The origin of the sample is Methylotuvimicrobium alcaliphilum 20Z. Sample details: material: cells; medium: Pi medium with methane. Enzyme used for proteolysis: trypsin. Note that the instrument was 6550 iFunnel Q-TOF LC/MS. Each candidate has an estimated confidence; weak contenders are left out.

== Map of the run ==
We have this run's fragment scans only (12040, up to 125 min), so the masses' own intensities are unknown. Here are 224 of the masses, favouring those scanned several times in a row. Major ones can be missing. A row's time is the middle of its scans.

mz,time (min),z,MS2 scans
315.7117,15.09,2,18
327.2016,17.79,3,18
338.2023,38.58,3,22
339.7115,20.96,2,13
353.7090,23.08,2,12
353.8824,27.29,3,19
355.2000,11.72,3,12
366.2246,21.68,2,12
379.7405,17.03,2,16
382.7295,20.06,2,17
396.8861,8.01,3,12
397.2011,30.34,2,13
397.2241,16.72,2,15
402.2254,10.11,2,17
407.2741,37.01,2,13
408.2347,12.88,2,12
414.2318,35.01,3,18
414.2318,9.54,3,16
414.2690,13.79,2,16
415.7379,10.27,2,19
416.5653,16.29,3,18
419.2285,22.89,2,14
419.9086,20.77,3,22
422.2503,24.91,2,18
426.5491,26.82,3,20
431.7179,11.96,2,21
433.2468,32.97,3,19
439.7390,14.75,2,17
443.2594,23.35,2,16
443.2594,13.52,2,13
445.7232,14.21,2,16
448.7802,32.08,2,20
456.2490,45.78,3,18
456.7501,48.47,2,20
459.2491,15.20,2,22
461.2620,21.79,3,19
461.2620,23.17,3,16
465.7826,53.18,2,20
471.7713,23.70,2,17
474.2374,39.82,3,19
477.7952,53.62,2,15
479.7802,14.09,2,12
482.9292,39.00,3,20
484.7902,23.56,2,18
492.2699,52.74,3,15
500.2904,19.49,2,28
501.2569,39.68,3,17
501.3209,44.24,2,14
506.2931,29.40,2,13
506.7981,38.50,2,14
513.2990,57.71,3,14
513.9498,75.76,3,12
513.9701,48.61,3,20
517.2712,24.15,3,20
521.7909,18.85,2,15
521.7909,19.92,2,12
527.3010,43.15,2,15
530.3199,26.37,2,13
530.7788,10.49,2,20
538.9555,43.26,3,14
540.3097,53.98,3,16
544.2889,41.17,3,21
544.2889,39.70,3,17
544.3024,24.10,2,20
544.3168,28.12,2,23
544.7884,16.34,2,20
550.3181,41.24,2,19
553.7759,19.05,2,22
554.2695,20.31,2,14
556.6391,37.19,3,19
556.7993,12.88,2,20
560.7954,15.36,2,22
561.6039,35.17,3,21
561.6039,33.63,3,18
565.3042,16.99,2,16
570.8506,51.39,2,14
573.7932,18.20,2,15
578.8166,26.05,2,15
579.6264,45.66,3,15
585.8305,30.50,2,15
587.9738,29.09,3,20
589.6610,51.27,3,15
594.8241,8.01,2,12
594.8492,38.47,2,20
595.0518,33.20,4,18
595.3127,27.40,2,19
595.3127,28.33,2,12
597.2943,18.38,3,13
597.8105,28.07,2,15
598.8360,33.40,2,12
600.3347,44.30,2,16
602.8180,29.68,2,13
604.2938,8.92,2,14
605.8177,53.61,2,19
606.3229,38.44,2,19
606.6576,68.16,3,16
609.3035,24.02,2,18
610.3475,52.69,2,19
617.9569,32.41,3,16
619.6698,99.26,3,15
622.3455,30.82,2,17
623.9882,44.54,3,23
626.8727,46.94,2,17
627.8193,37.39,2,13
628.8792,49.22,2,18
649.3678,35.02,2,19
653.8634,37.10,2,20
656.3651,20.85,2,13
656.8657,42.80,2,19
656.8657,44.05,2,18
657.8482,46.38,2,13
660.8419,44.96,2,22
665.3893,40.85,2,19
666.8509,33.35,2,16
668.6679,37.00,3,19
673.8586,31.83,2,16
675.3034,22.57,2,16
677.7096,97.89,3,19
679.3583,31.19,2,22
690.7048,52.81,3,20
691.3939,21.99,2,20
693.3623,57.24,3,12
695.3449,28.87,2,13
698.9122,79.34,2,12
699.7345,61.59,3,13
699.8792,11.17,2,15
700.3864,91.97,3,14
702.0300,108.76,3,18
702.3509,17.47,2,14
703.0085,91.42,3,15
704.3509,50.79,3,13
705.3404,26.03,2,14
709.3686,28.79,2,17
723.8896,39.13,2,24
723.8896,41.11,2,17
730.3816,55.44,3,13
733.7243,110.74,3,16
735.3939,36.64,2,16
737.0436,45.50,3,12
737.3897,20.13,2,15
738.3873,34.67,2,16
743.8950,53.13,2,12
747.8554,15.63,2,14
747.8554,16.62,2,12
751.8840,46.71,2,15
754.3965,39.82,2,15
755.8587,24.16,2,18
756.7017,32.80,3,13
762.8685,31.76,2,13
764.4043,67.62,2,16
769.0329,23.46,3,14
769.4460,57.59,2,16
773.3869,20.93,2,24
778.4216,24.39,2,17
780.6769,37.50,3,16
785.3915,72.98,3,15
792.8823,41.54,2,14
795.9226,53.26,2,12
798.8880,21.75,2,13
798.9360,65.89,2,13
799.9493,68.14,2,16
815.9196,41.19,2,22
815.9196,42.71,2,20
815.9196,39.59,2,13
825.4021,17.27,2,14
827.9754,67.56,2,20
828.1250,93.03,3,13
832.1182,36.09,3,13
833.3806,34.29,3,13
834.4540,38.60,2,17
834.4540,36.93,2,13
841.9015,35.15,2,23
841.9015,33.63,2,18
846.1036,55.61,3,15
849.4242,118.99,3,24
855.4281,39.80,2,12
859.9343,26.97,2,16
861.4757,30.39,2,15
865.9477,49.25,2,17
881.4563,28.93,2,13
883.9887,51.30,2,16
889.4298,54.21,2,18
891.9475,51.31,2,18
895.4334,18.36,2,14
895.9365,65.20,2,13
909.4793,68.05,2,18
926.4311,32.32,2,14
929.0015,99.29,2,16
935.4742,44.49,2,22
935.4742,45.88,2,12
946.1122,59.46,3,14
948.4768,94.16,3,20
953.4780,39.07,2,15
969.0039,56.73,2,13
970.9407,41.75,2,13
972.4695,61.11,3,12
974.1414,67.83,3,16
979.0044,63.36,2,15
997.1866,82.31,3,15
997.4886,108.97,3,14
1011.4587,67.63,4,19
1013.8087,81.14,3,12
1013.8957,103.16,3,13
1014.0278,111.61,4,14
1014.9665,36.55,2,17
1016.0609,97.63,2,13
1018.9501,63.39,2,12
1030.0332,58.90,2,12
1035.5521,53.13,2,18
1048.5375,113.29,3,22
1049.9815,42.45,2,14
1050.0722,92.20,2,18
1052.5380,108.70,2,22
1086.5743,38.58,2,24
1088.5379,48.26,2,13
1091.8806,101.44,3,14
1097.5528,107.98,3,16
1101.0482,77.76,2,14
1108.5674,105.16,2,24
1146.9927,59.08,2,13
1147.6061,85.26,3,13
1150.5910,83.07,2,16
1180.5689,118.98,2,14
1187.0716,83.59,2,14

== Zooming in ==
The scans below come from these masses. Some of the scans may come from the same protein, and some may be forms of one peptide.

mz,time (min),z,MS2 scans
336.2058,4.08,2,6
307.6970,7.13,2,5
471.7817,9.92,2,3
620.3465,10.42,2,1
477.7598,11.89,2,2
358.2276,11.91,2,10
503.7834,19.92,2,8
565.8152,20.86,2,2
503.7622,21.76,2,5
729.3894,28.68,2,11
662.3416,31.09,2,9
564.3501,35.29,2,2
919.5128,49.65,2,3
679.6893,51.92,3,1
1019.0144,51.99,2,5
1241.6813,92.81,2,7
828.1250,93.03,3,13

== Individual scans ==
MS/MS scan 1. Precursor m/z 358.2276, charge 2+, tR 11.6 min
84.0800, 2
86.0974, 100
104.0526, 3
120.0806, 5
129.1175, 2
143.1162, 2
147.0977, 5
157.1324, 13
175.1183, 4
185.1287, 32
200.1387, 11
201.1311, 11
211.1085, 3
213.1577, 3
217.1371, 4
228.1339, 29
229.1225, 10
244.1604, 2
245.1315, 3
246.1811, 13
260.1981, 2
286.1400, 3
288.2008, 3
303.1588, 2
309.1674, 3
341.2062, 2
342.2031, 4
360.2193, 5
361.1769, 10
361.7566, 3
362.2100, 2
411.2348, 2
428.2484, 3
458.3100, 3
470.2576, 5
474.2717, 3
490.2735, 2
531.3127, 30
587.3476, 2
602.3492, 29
Identified fragments: no assignments
Matches: none found

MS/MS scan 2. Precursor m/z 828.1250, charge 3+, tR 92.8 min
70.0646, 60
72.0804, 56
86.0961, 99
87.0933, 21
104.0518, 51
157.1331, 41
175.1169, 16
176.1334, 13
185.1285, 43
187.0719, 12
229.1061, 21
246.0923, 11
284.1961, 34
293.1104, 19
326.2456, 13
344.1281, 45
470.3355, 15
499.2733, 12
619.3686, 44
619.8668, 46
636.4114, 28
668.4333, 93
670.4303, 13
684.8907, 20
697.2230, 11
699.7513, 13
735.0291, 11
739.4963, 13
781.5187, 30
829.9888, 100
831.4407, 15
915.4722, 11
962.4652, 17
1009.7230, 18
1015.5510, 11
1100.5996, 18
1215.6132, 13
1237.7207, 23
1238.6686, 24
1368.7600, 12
Identified fragments: {"470.3355": "y4", "668.4333": "y6 +PT", "781.5187": "y7 +L", "1237.7207": "y11", "619.3686": "y11(2+)", "1368.7600": "y12 +M", "684.8907": "y12(2+)", "185.1285": "b2 +AI", "284.1961": "b3 +V", "636.4114": "b7", "1015.5510": "b10 +YES", "915.4722": "y16-NH3(2+)", "157.1331": "a2", "344.1281": "internal PMD", "70.0646": "immonium P", "72.0804": "immonium V", "86.0961": "immonium L/I", "104.0518": "immonium M", "619.8668": "y11(2+) iso1"}
Matches:
#1 AIVPVGVYESVMPMDILPTPLLK - 90%
Protein: Na(+)-translocating NADH-quinone reductase subunit A (nqrA, G4STG3)

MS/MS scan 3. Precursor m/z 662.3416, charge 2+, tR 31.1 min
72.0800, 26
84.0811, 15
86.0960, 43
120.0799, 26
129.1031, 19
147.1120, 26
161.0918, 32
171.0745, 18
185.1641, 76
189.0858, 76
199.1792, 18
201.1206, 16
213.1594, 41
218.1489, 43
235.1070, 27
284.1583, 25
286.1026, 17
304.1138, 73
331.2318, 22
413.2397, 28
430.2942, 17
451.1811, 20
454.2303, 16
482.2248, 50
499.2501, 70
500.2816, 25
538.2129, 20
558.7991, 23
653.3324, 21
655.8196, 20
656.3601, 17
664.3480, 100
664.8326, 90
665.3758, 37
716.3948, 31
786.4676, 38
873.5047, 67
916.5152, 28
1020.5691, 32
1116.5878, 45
Identified fragments: {"147.1120": "y1 +K", "218.1489": "y2 +A", "331.2318": "y3 +I", "786.4676": "y8", "873.5047": "y9 +S", "1020.5691": "y10 +F", "189.0858": "b2 +ST", "304.1138": "b3 +D", "451.1811": "b4 +F", "538.2129": "b5 +S", "129.1031": "y1-H2O", "201.1206": "y2-NH3", "171.0745": "b2-H2O", "286.1026": "b3-H2O", "161.0918": "a2", "653.3324": "precursor-H2O(2+)", "185.1641": "internal VI-CO", "213.1594": "internal VI", "235.1070": "internal FS", "72.0800": "immonium V", "84.0811": "immonium K-NH3", "86.0960": "immonium L/I", "120.0799": "immonium F"}
Matches:
#1 STDFSN[Deamidated]GLAVIAK - 90%
Protein: Na(+)-translocating NADH-quinone reductase subunit A (nqrA, G4STG3)

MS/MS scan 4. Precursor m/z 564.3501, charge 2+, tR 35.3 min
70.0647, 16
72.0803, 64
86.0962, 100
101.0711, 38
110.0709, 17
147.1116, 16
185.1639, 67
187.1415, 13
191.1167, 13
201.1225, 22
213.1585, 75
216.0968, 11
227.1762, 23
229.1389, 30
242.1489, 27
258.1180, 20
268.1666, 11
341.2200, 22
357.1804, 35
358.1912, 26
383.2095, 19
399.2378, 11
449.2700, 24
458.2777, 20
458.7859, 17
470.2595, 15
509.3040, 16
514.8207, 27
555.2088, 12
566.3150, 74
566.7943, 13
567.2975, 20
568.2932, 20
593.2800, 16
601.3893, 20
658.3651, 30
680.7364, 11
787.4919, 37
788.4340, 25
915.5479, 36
Identified fragments: {"147.1116": "y1 +K", "601.3893": "y5", "787.4919": "y7 +SV", "915.5479": "y8 +Q", "458.2777": "y8(2+)", "514.8207": "y9(2+) +L", "213.1585": "b2 +VL", "341.2200": "b3 +Q", "449.2700": "y8-H2O(2+)", "509.3040": "b5-H2O", "185.1639": "a2", "216.0968": "internal QS", "242.1489": "internal LQ", "72.0803": "immonium V", "86.0962": "immonium L/I", "101.0711": "immonium Q"}
Matches:
#1 VLQSVVIELK - 99%
Protein: Na(+)-translocating NADH-quinone reductase subunit A (nqrA, G4STG3)

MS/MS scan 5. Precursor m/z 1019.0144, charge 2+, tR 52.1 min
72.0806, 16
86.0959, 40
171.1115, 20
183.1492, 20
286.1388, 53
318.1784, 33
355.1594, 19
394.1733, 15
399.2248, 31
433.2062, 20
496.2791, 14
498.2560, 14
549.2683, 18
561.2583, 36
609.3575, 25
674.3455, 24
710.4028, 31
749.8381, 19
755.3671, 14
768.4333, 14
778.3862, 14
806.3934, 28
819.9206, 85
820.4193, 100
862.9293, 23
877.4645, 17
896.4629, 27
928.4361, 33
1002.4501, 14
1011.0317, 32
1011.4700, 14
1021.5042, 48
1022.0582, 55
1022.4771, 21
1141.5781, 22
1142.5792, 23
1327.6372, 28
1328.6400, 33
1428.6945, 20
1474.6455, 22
Identified fragments: {"318.1784": "y3 +GNK", "561.2583": "y5 +EN", "674.3455": "y6 +I", "1141.5781": "y10", "1327.6372": "y12 +GE", "1428.6945": "y13 +T", "819.9206": "y15(2+) +PI", "171.1115": "b2 +GL", "286.1388": "b3 +D", "399.2248": "b4 +L", "496.2791": "b5 +P", "609.3575": "b6 +I", "710.4028": "b7 +T", "896.4629": "b9 +GE", "355.1594": "internal PEQ", "498.2560": "internal PITGE", "86.0959": "immonium L/I", "820.4193": "y15(2+) iso1", "1142.5792": "y10 iso1", "1328.6400": "y12 iso1"}
Matches:
#1 GLDLPITGEPEQIIENGNK - 90%
Protein: Na(+)-translocating NADH-quinone reductase subunit A (nqrA, G4STG3)

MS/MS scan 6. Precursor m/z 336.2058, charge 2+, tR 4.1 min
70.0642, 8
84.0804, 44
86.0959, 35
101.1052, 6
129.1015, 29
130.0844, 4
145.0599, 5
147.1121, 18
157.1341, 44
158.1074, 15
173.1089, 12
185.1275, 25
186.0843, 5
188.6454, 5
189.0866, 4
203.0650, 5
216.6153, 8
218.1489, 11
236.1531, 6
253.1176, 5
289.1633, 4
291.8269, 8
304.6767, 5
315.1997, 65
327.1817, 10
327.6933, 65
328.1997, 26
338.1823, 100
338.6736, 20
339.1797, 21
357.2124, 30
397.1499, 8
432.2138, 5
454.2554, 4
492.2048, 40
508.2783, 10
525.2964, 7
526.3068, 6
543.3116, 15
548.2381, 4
Identified fragments: no assignments
Matches: unassigned

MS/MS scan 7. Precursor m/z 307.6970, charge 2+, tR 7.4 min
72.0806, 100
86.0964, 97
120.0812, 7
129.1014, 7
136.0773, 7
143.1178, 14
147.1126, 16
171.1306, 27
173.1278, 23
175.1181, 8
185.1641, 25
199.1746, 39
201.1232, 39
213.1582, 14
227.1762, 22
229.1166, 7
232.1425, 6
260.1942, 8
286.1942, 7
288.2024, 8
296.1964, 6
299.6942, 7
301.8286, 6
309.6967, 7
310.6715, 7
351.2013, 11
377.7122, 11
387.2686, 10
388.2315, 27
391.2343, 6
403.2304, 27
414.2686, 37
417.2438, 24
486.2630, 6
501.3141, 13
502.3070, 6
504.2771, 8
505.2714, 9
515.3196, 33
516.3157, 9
Identified fragments: no assignments
Matches: none found

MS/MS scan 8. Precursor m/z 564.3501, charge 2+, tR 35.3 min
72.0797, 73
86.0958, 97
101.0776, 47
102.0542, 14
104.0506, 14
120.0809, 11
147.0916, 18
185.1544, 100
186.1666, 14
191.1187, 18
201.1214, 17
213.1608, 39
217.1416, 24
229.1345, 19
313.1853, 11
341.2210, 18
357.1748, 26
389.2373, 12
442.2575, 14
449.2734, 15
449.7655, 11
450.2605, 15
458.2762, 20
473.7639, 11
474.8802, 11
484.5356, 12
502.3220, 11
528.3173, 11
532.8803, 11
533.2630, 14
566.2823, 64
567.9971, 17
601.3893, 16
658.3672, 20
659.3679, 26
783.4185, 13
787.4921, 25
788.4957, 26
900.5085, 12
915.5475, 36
The same precursor as scan 4 and at about the same time. Shared peaks include scan 4's b2, b3, y5, y7, y8 and y8(2+).
Identified fragments: {"389.2373": "y3 +ELK", "502.3220": "y4 +I", "601.3893": "y5 +V", "787.4921": "y7 +SV", "915.5475": "y8 +Q", "458.2762": "y8(2+)", "213.1608": "b2 +VL", "341.2210": "b3 +Q", "449.2734": "y8-H2O(2+)", "449.7655": "y8-NH3(2+)", "72.0797": "immonium V", "86.0958": "immonium L/I", "102.0542": "immonium E"}
Matches:
#1 VLQSVVIELK - 99%
Protein: Na(+)-translocating NADH-quinone reductase subunit A (nqrA, G4STG3)

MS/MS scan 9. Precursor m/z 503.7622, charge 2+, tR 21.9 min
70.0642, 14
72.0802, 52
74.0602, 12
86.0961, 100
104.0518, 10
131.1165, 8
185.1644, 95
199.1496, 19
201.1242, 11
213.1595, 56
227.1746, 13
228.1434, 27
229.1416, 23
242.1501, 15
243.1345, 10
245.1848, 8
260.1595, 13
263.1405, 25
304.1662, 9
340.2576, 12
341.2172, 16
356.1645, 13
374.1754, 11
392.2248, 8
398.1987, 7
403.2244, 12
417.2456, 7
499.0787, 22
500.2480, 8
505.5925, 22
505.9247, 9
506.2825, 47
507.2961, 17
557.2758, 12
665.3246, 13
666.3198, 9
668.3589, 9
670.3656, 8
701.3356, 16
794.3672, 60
Identified fragments: {"403.2244": "y3 +IDR", "665.3246": "y5 +DF", "794.3672": "y6 +E", "213.1595": "b2 +LV", "185.1644": "a2", "72.0802": "immonium V", "86.0961": "immonium L/I"}
Matches:
#1 LVEDFIDR - 90%
Protein: Membrane protein (MEALZ_0243, G4SW22)

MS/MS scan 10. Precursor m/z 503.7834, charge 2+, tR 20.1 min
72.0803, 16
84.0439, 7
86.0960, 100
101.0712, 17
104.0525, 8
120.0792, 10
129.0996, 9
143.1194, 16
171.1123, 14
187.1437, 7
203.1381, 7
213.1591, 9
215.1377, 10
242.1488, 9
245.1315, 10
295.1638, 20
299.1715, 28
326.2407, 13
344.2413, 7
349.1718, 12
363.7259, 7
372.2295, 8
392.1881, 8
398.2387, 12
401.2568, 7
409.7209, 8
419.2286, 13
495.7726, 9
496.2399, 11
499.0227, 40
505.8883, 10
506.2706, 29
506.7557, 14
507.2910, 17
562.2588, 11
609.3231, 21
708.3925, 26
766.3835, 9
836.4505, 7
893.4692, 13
Identified fragments: {"349.1718": "y3 +SDK", "496.2399": "y4 +F", "609.3231": "y5 +L", "708.3925": "y6 +V", "836.4505": "y7 +Q", "893.4692": "y8 +G", "171.1123": "b2 +LG", "299.1715": "b3 +Q", "398.2387": "b4 +V", "409.7209": "y7-H2O(2+)", "143.1194": "a2", "213.1591": "internal VL", "72.0803": "immonium V", "84.0439": "immonium Q-NH3", "86.0960": "immonium L/I", "101.0712": "immonium Q", "120.0792": "immonium F"}
Matches:
#1 LGQVLFSDK - 90%
Protein: Na(+)-translocating NADH-quinone reductase subunit A (nqrA, G4STG3)

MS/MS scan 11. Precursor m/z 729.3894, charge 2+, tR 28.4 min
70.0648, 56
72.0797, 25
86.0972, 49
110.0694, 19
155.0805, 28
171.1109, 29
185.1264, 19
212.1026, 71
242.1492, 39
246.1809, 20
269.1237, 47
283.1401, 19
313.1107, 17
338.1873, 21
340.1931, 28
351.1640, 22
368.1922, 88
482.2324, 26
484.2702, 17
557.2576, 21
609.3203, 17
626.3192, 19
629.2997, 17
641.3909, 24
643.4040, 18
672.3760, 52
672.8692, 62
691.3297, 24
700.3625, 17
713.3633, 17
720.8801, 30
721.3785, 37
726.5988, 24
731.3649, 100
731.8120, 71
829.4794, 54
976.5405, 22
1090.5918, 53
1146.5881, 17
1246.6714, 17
Identified fragments: {"246.1809": "y2 +VK", "641.3909": "y7", "829.4794": "y9 +TS", "976.5405": "y10 +F", "1090.5918": "y11 +N", "1246.6714": "y13 +GV", "672.3760": "y14(2+) +P", "212.1026": "b2 +NP", "269.1237": "b3 +G", "368.1922": "b4 +V", "482.2324": "b5 +N", "629.2997": "b6 +F", "351.1640": "b4-NH3", "720.8801": "precursor-NH3(2+)", "155.0805": "internal PG", "171.1109": "internal GI", "242.1492": "internal AGI", "283.1401": "internal PGAG", "70.0648": "immonium P", "72.0797": "immonium V", "86.0972": "immonium L/I", "721.3785": "precursor-NH3(2+) iso1"}
Matches:
#1 NPGVNFTSPGAGIVK - 99%
Protein: Na(+)-translocating NADH-quinone reductase subunit A (nqrA, G4STG3)

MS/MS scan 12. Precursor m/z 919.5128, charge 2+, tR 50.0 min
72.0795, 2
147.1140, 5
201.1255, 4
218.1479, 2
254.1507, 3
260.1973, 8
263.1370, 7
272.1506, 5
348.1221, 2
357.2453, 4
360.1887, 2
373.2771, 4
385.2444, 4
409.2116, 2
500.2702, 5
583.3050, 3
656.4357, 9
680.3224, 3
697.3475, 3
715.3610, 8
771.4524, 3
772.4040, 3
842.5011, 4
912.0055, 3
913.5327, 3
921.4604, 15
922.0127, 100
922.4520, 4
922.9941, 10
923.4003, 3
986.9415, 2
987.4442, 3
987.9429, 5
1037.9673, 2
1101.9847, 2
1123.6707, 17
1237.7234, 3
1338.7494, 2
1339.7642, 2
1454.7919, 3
Identified fragments: {"147.1140": "y1 +K", "260.1973": "y2 +I", "373.2771": "y3 +I", "656.4357": "y6 +PSV", "771.4524": "y7 +D", "842.5011": "y8 +A", "913.5327": "y9 +A", "1123.6707": "y11 +PL", "1237.7234": "y12 +N", "1338.7494": "y13 +T", "201.1255": "b2 +VT", "385.2444": "b4 +AI", "500.2702": "b5 +D", "715.3610": "b7 +TN", "254.1507": "b3-H2O", "583.3050": "b6-H2O", "697.3475": "b7-H2O", "72.0795": "immonium V", "1339.7642": "y13 iso1"}
Matches:
#1 VTAIDTNPLAADPSVIIK - 99%
Protein: Na(+)-translocating NADH-quinone reductase subunit A (nqrA, G4STG3)

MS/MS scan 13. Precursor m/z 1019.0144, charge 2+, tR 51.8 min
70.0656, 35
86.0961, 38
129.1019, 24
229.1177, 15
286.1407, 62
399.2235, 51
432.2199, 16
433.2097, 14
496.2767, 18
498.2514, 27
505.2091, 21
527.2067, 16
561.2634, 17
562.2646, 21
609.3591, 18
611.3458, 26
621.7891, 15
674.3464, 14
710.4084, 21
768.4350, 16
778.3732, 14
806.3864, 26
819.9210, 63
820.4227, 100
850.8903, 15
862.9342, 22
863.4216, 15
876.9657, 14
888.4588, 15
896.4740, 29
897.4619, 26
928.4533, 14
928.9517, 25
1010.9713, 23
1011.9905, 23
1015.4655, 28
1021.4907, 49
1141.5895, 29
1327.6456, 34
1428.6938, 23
Same precursor as scan 5 and at about the same time. Shared peaks include that scan's b7, b9, y5, y6, y10, y12, y13 and y15(2+).
Identified fragments: {"432.2199": "y4", "561.2634": "y5 +E", "674.3464": "y6 +I", "1141.5895": "y10", "1327.6456": "y12 +GE", "1428.6938": "y13 +T", "819.9210": "y15(2+) +PI", "286.1407": "b3 +GLD", "399.2235": "b4 +L", "496.2767": "b5 +P", "609.3591": "b6 +I", "710.4084": "b7 +T", "896.4740": "b9 +GE", "129.1019": "y1-H2O", "229.1177": "internal LD", "70.0656": "immonium P", "86.0961": "immonium L/I", "820.4227": "y15(2+) iso1"}
Matches:
#1 GLDLPITGEPEQIIENGNK - 90%
Protein: Na(+)-translocating NADH-quinone reductase subunit A (nqrA, G4STG3)

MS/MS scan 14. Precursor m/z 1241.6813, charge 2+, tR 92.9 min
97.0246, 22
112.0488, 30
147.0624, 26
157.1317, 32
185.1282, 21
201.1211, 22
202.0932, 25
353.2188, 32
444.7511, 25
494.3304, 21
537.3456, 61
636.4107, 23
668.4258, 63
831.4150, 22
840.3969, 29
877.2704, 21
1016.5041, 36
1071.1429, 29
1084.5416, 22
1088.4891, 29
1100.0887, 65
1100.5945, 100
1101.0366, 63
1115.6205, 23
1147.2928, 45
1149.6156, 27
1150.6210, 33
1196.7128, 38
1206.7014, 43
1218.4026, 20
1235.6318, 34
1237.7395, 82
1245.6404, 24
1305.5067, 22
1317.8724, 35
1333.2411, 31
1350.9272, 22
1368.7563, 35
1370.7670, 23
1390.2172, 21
The same neutral mass as scan 2, at another charge and at about the same time. Shared peaks include that scan's b2, b7, y6, y11 and y12.
Identified fragments: {"668.4258": "y6", "1237.7395": "y11", "1368.7563": "y12 +M", "1100.0887": "y20(2+)", "1149.6156": "y21(2+) +V", "185.1282": "b2 +AI", "537.3456": "b6", "636.4107": "b7 +V", "1245.6404": "b12", "157.1317": "a2", "353.2188": "internal VPVG", "1100.5945": "y20(2+) iso1"}
Matches:
#1 AIVPVGVYESVMPMDILPTPLLK - 90%
Protein: Na(+)-translocating NADH-quinone reductase subunit A (nqrA, G4STG3)

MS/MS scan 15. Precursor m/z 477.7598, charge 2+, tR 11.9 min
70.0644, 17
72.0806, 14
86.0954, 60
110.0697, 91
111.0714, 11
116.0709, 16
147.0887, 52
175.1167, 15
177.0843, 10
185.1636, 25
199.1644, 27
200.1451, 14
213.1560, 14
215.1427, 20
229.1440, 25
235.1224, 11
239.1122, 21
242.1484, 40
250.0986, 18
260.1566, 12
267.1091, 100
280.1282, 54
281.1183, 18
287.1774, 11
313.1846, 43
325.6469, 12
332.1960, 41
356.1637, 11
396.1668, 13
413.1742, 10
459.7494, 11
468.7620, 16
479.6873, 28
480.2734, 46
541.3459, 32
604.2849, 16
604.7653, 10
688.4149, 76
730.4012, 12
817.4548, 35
Identified fragments: {"175.1167": "y1 +R", "541.3459": "y5", "688.4149": "y6 +F", "817.4548": "y7 +E", "267.1091": "b2 +HE", "396.1668": "b3-H2O", "239.1122": "a2", "70.0644": "immonium P", "72.0806": "immonium V", "86.0954": "immonium L/I", "110.0697": "immonium H", "111.0714": "immonium H iso1"}
Matches:
#1 HEFGPVLR - 99%
Protein: Na(+)-translocating NADH-quinone reductase subunit A (nqrA, G4STG3)

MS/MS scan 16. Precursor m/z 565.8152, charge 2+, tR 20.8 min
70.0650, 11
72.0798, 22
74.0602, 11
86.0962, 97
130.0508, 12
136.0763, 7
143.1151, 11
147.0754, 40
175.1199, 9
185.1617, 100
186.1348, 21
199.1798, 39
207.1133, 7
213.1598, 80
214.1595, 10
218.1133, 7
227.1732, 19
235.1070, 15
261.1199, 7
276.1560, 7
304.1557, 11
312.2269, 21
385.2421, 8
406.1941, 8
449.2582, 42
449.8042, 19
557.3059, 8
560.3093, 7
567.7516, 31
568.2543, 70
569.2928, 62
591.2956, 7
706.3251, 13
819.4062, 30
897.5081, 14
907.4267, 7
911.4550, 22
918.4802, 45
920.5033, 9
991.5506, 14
Identified fragments: {"276.1560": "y2 +EK", "591.2956": "y5 +VSE", "706.3251": "y6 +D", "819.4062": "y7 +I", "918.4802": "y8 +V", "213.1598": "b2 +VI", "312.2269": "b3 +V", "185.1617": "a2", "557.3059": "precursor-NH3(2+)", "72.0798": "immonium V", "86.0962": "immonium L/I"}
Matches:
#1 VIVIDVSEEK - 99%
Protein: Peptide deformylase (def, G4SUE1)

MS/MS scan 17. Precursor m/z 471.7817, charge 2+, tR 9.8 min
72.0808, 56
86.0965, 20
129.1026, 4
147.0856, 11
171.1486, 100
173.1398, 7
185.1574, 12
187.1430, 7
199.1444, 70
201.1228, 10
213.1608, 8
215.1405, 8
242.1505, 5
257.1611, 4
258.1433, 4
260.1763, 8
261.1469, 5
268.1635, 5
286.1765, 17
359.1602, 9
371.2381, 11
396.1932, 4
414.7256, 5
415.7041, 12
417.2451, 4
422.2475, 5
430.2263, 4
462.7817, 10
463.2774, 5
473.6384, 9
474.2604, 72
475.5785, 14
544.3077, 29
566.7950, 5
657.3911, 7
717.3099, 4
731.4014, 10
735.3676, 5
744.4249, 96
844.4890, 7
Identified fragments: {"544.3077": "y6", "657.3911": "y7 +L", "744.4249": "y8 +S", "422.2475": "y9(2+) +V", "199.1444": "b2 +VV", "286.1765": "b3 +S", "129.1026": "y1-H2O", "201.1228": "y2-NH3", "268.1635": "b3-H2O", "171.1486": "a2", "462.7817": "precursor-H2O(2+)", "463.2774": "precursor-NH3(2+)", "242.1505": "internal LAG", "72.0808": "immonium V", "86.0965": "immonium L/I"}
Matches:
#1 VVSLAGPTAK - 90%
Protein: Na(+)-translocating NADH-quinone reductase subunit A (nqrA, G4STG3)

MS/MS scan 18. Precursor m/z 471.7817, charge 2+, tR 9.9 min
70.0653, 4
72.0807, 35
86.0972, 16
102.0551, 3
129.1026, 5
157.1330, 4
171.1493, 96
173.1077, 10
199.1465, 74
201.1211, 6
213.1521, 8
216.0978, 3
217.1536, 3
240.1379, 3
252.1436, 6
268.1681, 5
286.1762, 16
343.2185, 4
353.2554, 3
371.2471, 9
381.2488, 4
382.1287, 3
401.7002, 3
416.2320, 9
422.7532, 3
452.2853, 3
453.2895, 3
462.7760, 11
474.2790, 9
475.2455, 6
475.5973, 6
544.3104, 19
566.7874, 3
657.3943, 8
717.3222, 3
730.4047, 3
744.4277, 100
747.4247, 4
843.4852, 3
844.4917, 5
The same precursor as scan 17 and at about the same time. The peaks in common include that scan's b2, b3, y6, y7 and y8.
Identified fragments: {"544.3104": "y6", "657.3943": "y7 +L", "744.4277": "y8 +S", "199.1465": "b2 +VV", "286.1762": "b3 +S", "129.1026": "y1-H2O", "201.1211": "y2-NH3", "268.1681": "b3-H2O", "381.2488": "b4-H2O", "452.2853": "b5-H2O", "171.1493": "a2", "462.7760": "precursor-H2O(2+)", "70.0653": "immonium P", "72.0807": "immonium V", "86.0972": "immonium L/I"}
Matches:
#1 VVSLAGPTAK - 90%
Protein: Na(+)-translocating NADH-quinone reductase subunit A (nqrA, G4STG3)

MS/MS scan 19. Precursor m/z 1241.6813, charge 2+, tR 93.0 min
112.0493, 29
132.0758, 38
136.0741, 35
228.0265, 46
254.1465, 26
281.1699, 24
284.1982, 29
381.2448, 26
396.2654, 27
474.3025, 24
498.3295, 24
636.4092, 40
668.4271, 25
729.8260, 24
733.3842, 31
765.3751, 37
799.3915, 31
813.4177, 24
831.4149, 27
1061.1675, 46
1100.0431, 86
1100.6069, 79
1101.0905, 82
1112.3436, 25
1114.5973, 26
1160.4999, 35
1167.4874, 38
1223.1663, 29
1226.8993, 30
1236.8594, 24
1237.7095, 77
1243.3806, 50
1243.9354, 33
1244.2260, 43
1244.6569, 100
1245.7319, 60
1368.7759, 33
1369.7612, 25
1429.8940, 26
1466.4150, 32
Same precursor as scan 14 and at about the same time. Shared peaks include scan 14's b7, y6 and y12.
Identified fragments: {"668.4271": "y6", "1237.7095": "y11", "1368.7759": "y12 +M", "284.1982": "b3 +AIV", "381.2448": "b4 +P", "636.4092": "b7 +VGV", "1114.5973": "b11", "136.0741": "immonium Y"}
Matches:
#1 AIVPVGVYESVMPMDILPTPLLK - 90%
Protein: Na(+)-translocating NADH-quinone reductase subunit A (nqrA, G4STG3)

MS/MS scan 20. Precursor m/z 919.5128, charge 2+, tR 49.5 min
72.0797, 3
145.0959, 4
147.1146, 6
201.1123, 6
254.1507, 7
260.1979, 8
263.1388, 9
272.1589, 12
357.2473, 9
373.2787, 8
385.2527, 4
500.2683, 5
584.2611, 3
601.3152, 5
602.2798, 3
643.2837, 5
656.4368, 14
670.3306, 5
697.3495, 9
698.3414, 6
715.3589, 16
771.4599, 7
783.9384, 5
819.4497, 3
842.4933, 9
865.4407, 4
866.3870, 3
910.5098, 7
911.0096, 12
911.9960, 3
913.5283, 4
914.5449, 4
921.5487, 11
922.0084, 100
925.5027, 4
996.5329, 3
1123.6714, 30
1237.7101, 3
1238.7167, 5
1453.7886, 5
Same precursor as scan 12. The peaks in common include scan 12's y2, y3, y6, y7, y8, y9, y11 and y12.
Identified fragments: {"147.1146": "y1 +K", "260.1979": "y2 +I", "373.2787": "y3 +I", "656.4368": "y6 +PSV", "771.4599": "y7 +D", "842.4933": "y8 +A", "913.5283": "y9 +A", "1123.6714": "y11 +PL", "1237.7101": "y12 +N", "1453.7886": "y14 +DT", "783.9384": "y15(2+) +I", "819.4497": "y16(2+) +A", "272.1589": "b3 +VTA", "500.2683": "b5 +ID", "601.3152": "b6 +T", "715.3589": "b7 +N", "925.5027": "b9 +PL", "996.5329": "b10 +A", "254.1507": "b3-H2O", "697.3495": "b7-H2O", "698.3414": "b7-NH3", "910.5098": "precursor-H2O(2+)", "911.0096": "precursor-NH3(2+)", "72.0797": "immonium V", "1238.7167": "y12 iso1"}
Matches:
#1 VTAIDTNPLAADPSVIIK - 99%
Protein: Na(+)-translocating NADH-quinone reductase subunit A (nqrA, G4STG3)

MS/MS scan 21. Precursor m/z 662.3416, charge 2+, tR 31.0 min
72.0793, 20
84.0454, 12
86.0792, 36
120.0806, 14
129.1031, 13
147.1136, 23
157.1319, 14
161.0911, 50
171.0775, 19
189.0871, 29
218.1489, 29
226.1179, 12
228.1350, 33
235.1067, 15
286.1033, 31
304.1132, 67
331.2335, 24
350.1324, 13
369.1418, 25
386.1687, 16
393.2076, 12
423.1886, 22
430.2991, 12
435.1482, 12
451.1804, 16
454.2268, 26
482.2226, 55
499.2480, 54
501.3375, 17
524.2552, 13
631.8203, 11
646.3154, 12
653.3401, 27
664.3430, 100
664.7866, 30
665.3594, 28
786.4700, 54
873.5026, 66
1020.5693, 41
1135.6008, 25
The same precursor as scan 3 and at about the same time. Shared peaks include that scan's b3, b4, y1, y2, y3, y8, y9 and y10.
Identified fragments: {"147.1136": "y1 +K", "218.1489": "y2 +A", "331.2335": "y3 +I", "430.2991": "y4 +V", "501.3375": "y5 +A", "786.4700": "y8 +N[Deamidated]GL", "873.5026": "y9 +S", "1020.5693": "y10 +F", "1135.6008": "y11 +D", "189.0871": "b2 +ST", "304.1132": "b3 +D", "451.1804": "b4 +F", "129.1031": "y1-H2O", "171.0775": "b2-H2O", "286.1033": "b3-H2O", "161.0911": "a2", "423.1886": "a4", "653.3401": "precursor-H2O(2+)", "235.1067": "internal FS", "350.1324": "internal DFS", "72.0793": "immonium V", "120.0806": "immonium F"}
Matches:
#1 STDFSN[Deamidated]GLAVIAK - 95%
Protein: Na(+)-translocating NADH-quinone reductase subunit A (nqrA, G4STG3)

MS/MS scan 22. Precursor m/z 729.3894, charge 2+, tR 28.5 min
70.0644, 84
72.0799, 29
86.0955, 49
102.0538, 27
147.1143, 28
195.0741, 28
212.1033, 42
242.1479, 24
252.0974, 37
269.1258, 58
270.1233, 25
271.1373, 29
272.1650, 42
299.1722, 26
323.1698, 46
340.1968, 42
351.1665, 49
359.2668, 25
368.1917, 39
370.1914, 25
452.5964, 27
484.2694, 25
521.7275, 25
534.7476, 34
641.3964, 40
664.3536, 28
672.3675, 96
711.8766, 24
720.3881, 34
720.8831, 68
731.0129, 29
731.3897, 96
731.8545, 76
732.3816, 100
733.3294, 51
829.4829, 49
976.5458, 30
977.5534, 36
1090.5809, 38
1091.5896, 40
The same precursor as scan 11 and at about the same time. Shared peaks include that scan's b2, b3, b4, y7, y9, y10, y11 and y14(2+).
Identified fragments: {"147.1143": "y1 +K", "359.2668": "y3 +IV", "641.3964": "y7", "829.4829": "y9 +TS", "976.5458": "y10 +F", "1090.5809": "y11 +N", "672.3675": "y14(2+) +PGV", "212.1033": "b2 +NP", "269.1258": "b3 +G", "368.1917": "b4 +V", "195.0741": "b2-NH3", "252.0974": "b3-NH3", "351.1665": "b4-NH3", "340.1968": "a4", "720.3881": "precursor-H2O(2+)", "720.8831": "precursor-NH3(2+)", "242.1479": "internal AGI", "299.1722": "internal GAGI", "70.0644": "immonium P", "72.0799": "immonium V", "86.0955": "immonium L/I", "977.5534": "y10 iso1", "1091.5896": "y11 iso1"}
Matches:
#1 NPGVNFTSPGAGIVK - 99%
Protein: Na(+)-translocating NADH-quinone reductase subunit A (nqrA, G4STG3)

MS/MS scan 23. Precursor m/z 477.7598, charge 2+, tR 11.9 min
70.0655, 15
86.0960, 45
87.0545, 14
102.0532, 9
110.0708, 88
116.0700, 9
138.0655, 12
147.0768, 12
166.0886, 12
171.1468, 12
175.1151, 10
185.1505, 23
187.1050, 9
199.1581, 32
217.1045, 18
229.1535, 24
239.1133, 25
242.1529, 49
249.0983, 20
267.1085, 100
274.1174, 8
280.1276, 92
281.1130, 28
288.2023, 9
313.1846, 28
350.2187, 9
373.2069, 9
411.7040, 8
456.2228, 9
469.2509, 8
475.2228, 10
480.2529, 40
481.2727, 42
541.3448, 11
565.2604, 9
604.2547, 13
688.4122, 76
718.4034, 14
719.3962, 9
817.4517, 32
The same precursor as scan 15 and at about the same time. The peaks in common include scan 15's b2, y5, y6 and y7.
Identified fragments: {"288.2023": "y2 +LR", "541.3448": "y5 +GPV", "688.4122": "y6 +F", "817.4517": "y7 +E", "267.1085": "b2 +HE", "249.0983": "b2-H2O", "239.1133": "a2", "469.2509": "precursor-NH3(2+)", "70.0655": "immonium P", "86.0960": "immonium L/I", "102.0532": "immonium E", "110.0708": "immonium H"}
Matches:
#1 HEFGPVLR - 99%
Protein: Na(+)-translocating NADH-quinone reductase subunit A (nqrA, G4STG3)

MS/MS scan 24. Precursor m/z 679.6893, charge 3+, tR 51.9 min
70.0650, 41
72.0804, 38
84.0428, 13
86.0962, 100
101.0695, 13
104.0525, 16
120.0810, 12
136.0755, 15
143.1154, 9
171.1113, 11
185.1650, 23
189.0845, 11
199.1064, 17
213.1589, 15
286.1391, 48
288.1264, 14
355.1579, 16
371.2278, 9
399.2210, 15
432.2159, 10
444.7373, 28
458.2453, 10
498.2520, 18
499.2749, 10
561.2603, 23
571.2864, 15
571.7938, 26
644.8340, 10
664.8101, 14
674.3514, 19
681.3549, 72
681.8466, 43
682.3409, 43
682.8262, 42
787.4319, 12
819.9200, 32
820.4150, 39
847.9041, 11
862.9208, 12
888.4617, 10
Same neutral mass as scan 5, at another charge and at about the same time. Recurring here: scan 5's b2, b3, b4, y5, y6 and y15(2+).
Identified fragments: {"432.2159": "y4", "561.2603": "y5 +E", "674.3514": "y6 +I", "787.4319": "y7 +I", "458.2453": "y8(2+) +Q", "571.2864": "y10(2+) +PE", "819.9200": "y15(2+)", "171.1113": "b2 +GL", "286.1391": "b3 +D", "399.2210": "b4 +L", "143.1154": "a2", "371.2278": "a4", "355.1579": "internal PEQ", "498.2520": "internal PITGE", "70.0650": "immonium P", "84.0428": "immonium E-H2O", "86.0962": "immonium L/I", "101.0695": "immonium Q", "820.4150": "y15(2+) iso1"}
Matches:
#1 GLDLPITGEPEQIIENGNK - 99%
Protein: Na(+)-translocating NADH-quinone reductase subunit A (nqrA, G4STG3)

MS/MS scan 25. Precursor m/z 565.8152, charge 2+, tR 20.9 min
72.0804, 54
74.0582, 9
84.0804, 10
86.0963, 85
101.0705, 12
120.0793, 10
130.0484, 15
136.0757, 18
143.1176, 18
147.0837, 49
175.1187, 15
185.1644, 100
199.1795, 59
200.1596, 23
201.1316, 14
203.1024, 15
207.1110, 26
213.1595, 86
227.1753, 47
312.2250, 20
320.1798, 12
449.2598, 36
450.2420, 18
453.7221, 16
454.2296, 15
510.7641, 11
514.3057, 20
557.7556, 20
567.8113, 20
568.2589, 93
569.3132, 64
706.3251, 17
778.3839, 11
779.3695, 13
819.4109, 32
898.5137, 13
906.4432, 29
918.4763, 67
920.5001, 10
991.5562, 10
Same precursor as scan 16 and at about the same time. The peaks in common include scan 16's b2, b3, y6, y7 and y8.
Identified fragments: {"706.3251": "y6", "819.4109": "y7 +I", "918.4763": "y8 +V", "213.1595": "b2 +VI", "312.2250": "b3 +V", "185.1644": "a2", "72.0804": "immonium V", "84.0804": "immonium K-NH3", "86.0963": "immonium L/I"}
Matches:
#1 VIVIDVSEEK - 90%
Protein: Peptide deformylase (def, G4SUE1)

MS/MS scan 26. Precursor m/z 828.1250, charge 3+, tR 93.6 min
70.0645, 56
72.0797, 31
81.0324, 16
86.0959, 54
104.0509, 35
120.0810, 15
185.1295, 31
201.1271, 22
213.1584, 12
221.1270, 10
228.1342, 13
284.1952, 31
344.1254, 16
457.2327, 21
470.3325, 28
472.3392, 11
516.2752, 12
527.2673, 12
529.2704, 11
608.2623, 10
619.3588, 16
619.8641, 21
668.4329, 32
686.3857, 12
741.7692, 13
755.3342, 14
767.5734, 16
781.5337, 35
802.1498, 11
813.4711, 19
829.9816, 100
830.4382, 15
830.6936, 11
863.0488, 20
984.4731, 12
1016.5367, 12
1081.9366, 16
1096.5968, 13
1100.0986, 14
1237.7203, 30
The same precursor as scan 2. The peaks in common include that scan's b2, b3, y4, y6, y7, y11 and y11(2+).
Identified fragments: {"470.3325": "y4", "668.4329": "y6 +PT", "781.5337": "y7 +L", "1237.7203": "y11", "619.3588": "y11(2+)", "1100.0986": "y20(2+)", "185.1295": "b2 +AI", "284.1952": "b3 +V", "1096.5968": "b11-H2O", "213.1584": "internal IV", "344.1254": "internal PMD", "70.0645": "immonium P", "72.0797": "immonium V", "86.0959": "immonium L/I", "104.0509": "immonium M", "619.8641": "y11(2+) iso1"}
Matches:
#1 AIVPVGVYESVMPMDILPTPLLK - 90%
Protein: Na(+)-translocating NADH-quinone reductase subunit A (nqrA, G4STG3)

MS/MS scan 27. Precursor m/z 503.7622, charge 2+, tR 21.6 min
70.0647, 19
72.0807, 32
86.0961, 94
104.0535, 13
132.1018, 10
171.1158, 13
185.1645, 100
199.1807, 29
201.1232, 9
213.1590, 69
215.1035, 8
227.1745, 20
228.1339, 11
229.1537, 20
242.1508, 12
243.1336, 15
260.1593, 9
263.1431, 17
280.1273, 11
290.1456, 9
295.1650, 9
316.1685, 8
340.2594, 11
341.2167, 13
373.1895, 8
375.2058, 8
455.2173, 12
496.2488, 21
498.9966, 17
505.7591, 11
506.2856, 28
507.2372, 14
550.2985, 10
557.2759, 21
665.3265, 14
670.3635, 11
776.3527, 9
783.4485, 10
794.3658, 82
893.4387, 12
Same precursor as scan 9 and at about the same time. Recurring here: scan 9's b2, y5 and y6.
Identified fragments: {"290.1456": "y2 +DR", "550.2985": "y4 +FI", "665.3265": "y5 +D", "794.3658": "y6 +E", "893.4387": "y7 +V", "213.1590": "b2 +LV", "776.3527": "y6-H2O", "185.1645": "a2", "72.0807": "immonium V", "86.0961": "immonium L/I"}
Matches:
#1 LVEDFIDR - 99%
Protein: Membrane protein (MEALZ_0243, G4SW22)

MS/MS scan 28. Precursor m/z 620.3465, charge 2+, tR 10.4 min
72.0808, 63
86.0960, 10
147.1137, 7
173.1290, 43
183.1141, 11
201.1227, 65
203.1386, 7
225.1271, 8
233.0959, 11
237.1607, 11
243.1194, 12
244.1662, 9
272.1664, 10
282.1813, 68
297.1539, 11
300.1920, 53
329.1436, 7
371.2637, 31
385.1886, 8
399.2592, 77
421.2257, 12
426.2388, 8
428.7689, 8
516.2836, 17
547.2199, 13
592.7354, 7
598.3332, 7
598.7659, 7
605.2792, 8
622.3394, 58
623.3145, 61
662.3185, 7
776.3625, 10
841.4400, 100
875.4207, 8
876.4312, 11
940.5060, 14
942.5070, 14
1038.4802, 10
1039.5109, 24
Identified fragments: {"147.1137": "y1 +K", "841.4400": "y8", "421.2257": "y8(2+)", "940.5060": "y9 +V", "201.1227": "b2 +VT", "300.1920": "b3 +V", "399.2592": "b4 +V", "426.2388": "y4-H2O", "183.1141": "b2-H2O", "282.1813": "b3-H2O", "173.1290": "a2", "371.2637": "a4", "297.1539": "internal PAQ", "72.0808": "immonium V"}
Matches:
#1 VTVVPAQTPAEK - 90%
Protein: Carbamoyl phosphate synthase small chain (carA, G4T1Q8)

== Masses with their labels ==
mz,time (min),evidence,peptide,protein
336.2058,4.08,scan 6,unassigned,-
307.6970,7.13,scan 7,unassigned,-
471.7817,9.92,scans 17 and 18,VVSLAGPTAK,nqrA
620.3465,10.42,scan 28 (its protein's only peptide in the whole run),VTVVPAQTPAEK,carA (rests on one peptide)
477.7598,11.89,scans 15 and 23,HEFGPVLR,nqrA
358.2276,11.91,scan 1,unassigned,-
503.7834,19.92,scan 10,LGQVLFSDK,nqrA
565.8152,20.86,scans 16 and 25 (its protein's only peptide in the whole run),VIVIDVSEEK,def (rests on one peptide)
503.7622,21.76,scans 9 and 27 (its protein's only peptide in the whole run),LVEDFIDR,Membrane protein (G4SW22) (rests on one peptide)
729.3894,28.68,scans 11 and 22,NPGVNFTSPGAGIVK,nqrA
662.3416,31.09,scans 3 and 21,STDFSN[Deamidated]GLAVIAK,nqrA
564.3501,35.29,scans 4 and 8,VLQSVVIELK,nqrA
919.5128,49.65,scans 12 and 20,VTAIDTNPLAADPSVIIK,nqrA
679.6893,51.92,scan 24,GLDLPITGEPEQIIENGNK,nqrA
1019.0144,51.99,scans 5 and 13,GLDLPITGEPEQIIENGNK,nqrA
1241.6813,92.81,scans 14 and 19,AIVPVGVYESVMPMDILPTPLLK,nqrA
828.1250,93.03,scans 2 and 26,AIVPVGVYESVMPMDILPTPLLK,nqrA

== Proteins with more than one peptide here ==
- Scans 2, 3, 4, 5, 8, 10, 11, 12, 13, 14, 15, 17, 18, 19, 20, 21, 22, 23, 24 and 26: 9 peptides of Na(+)-translocating NADH-quinone reductase subunit A (nqrA, G4STG3). These scans cover residues 8-26, 54-62, 64-78, 87-96, 152-169, 172-184, 263-272, 377-399 and 433-440 of its 450 residues.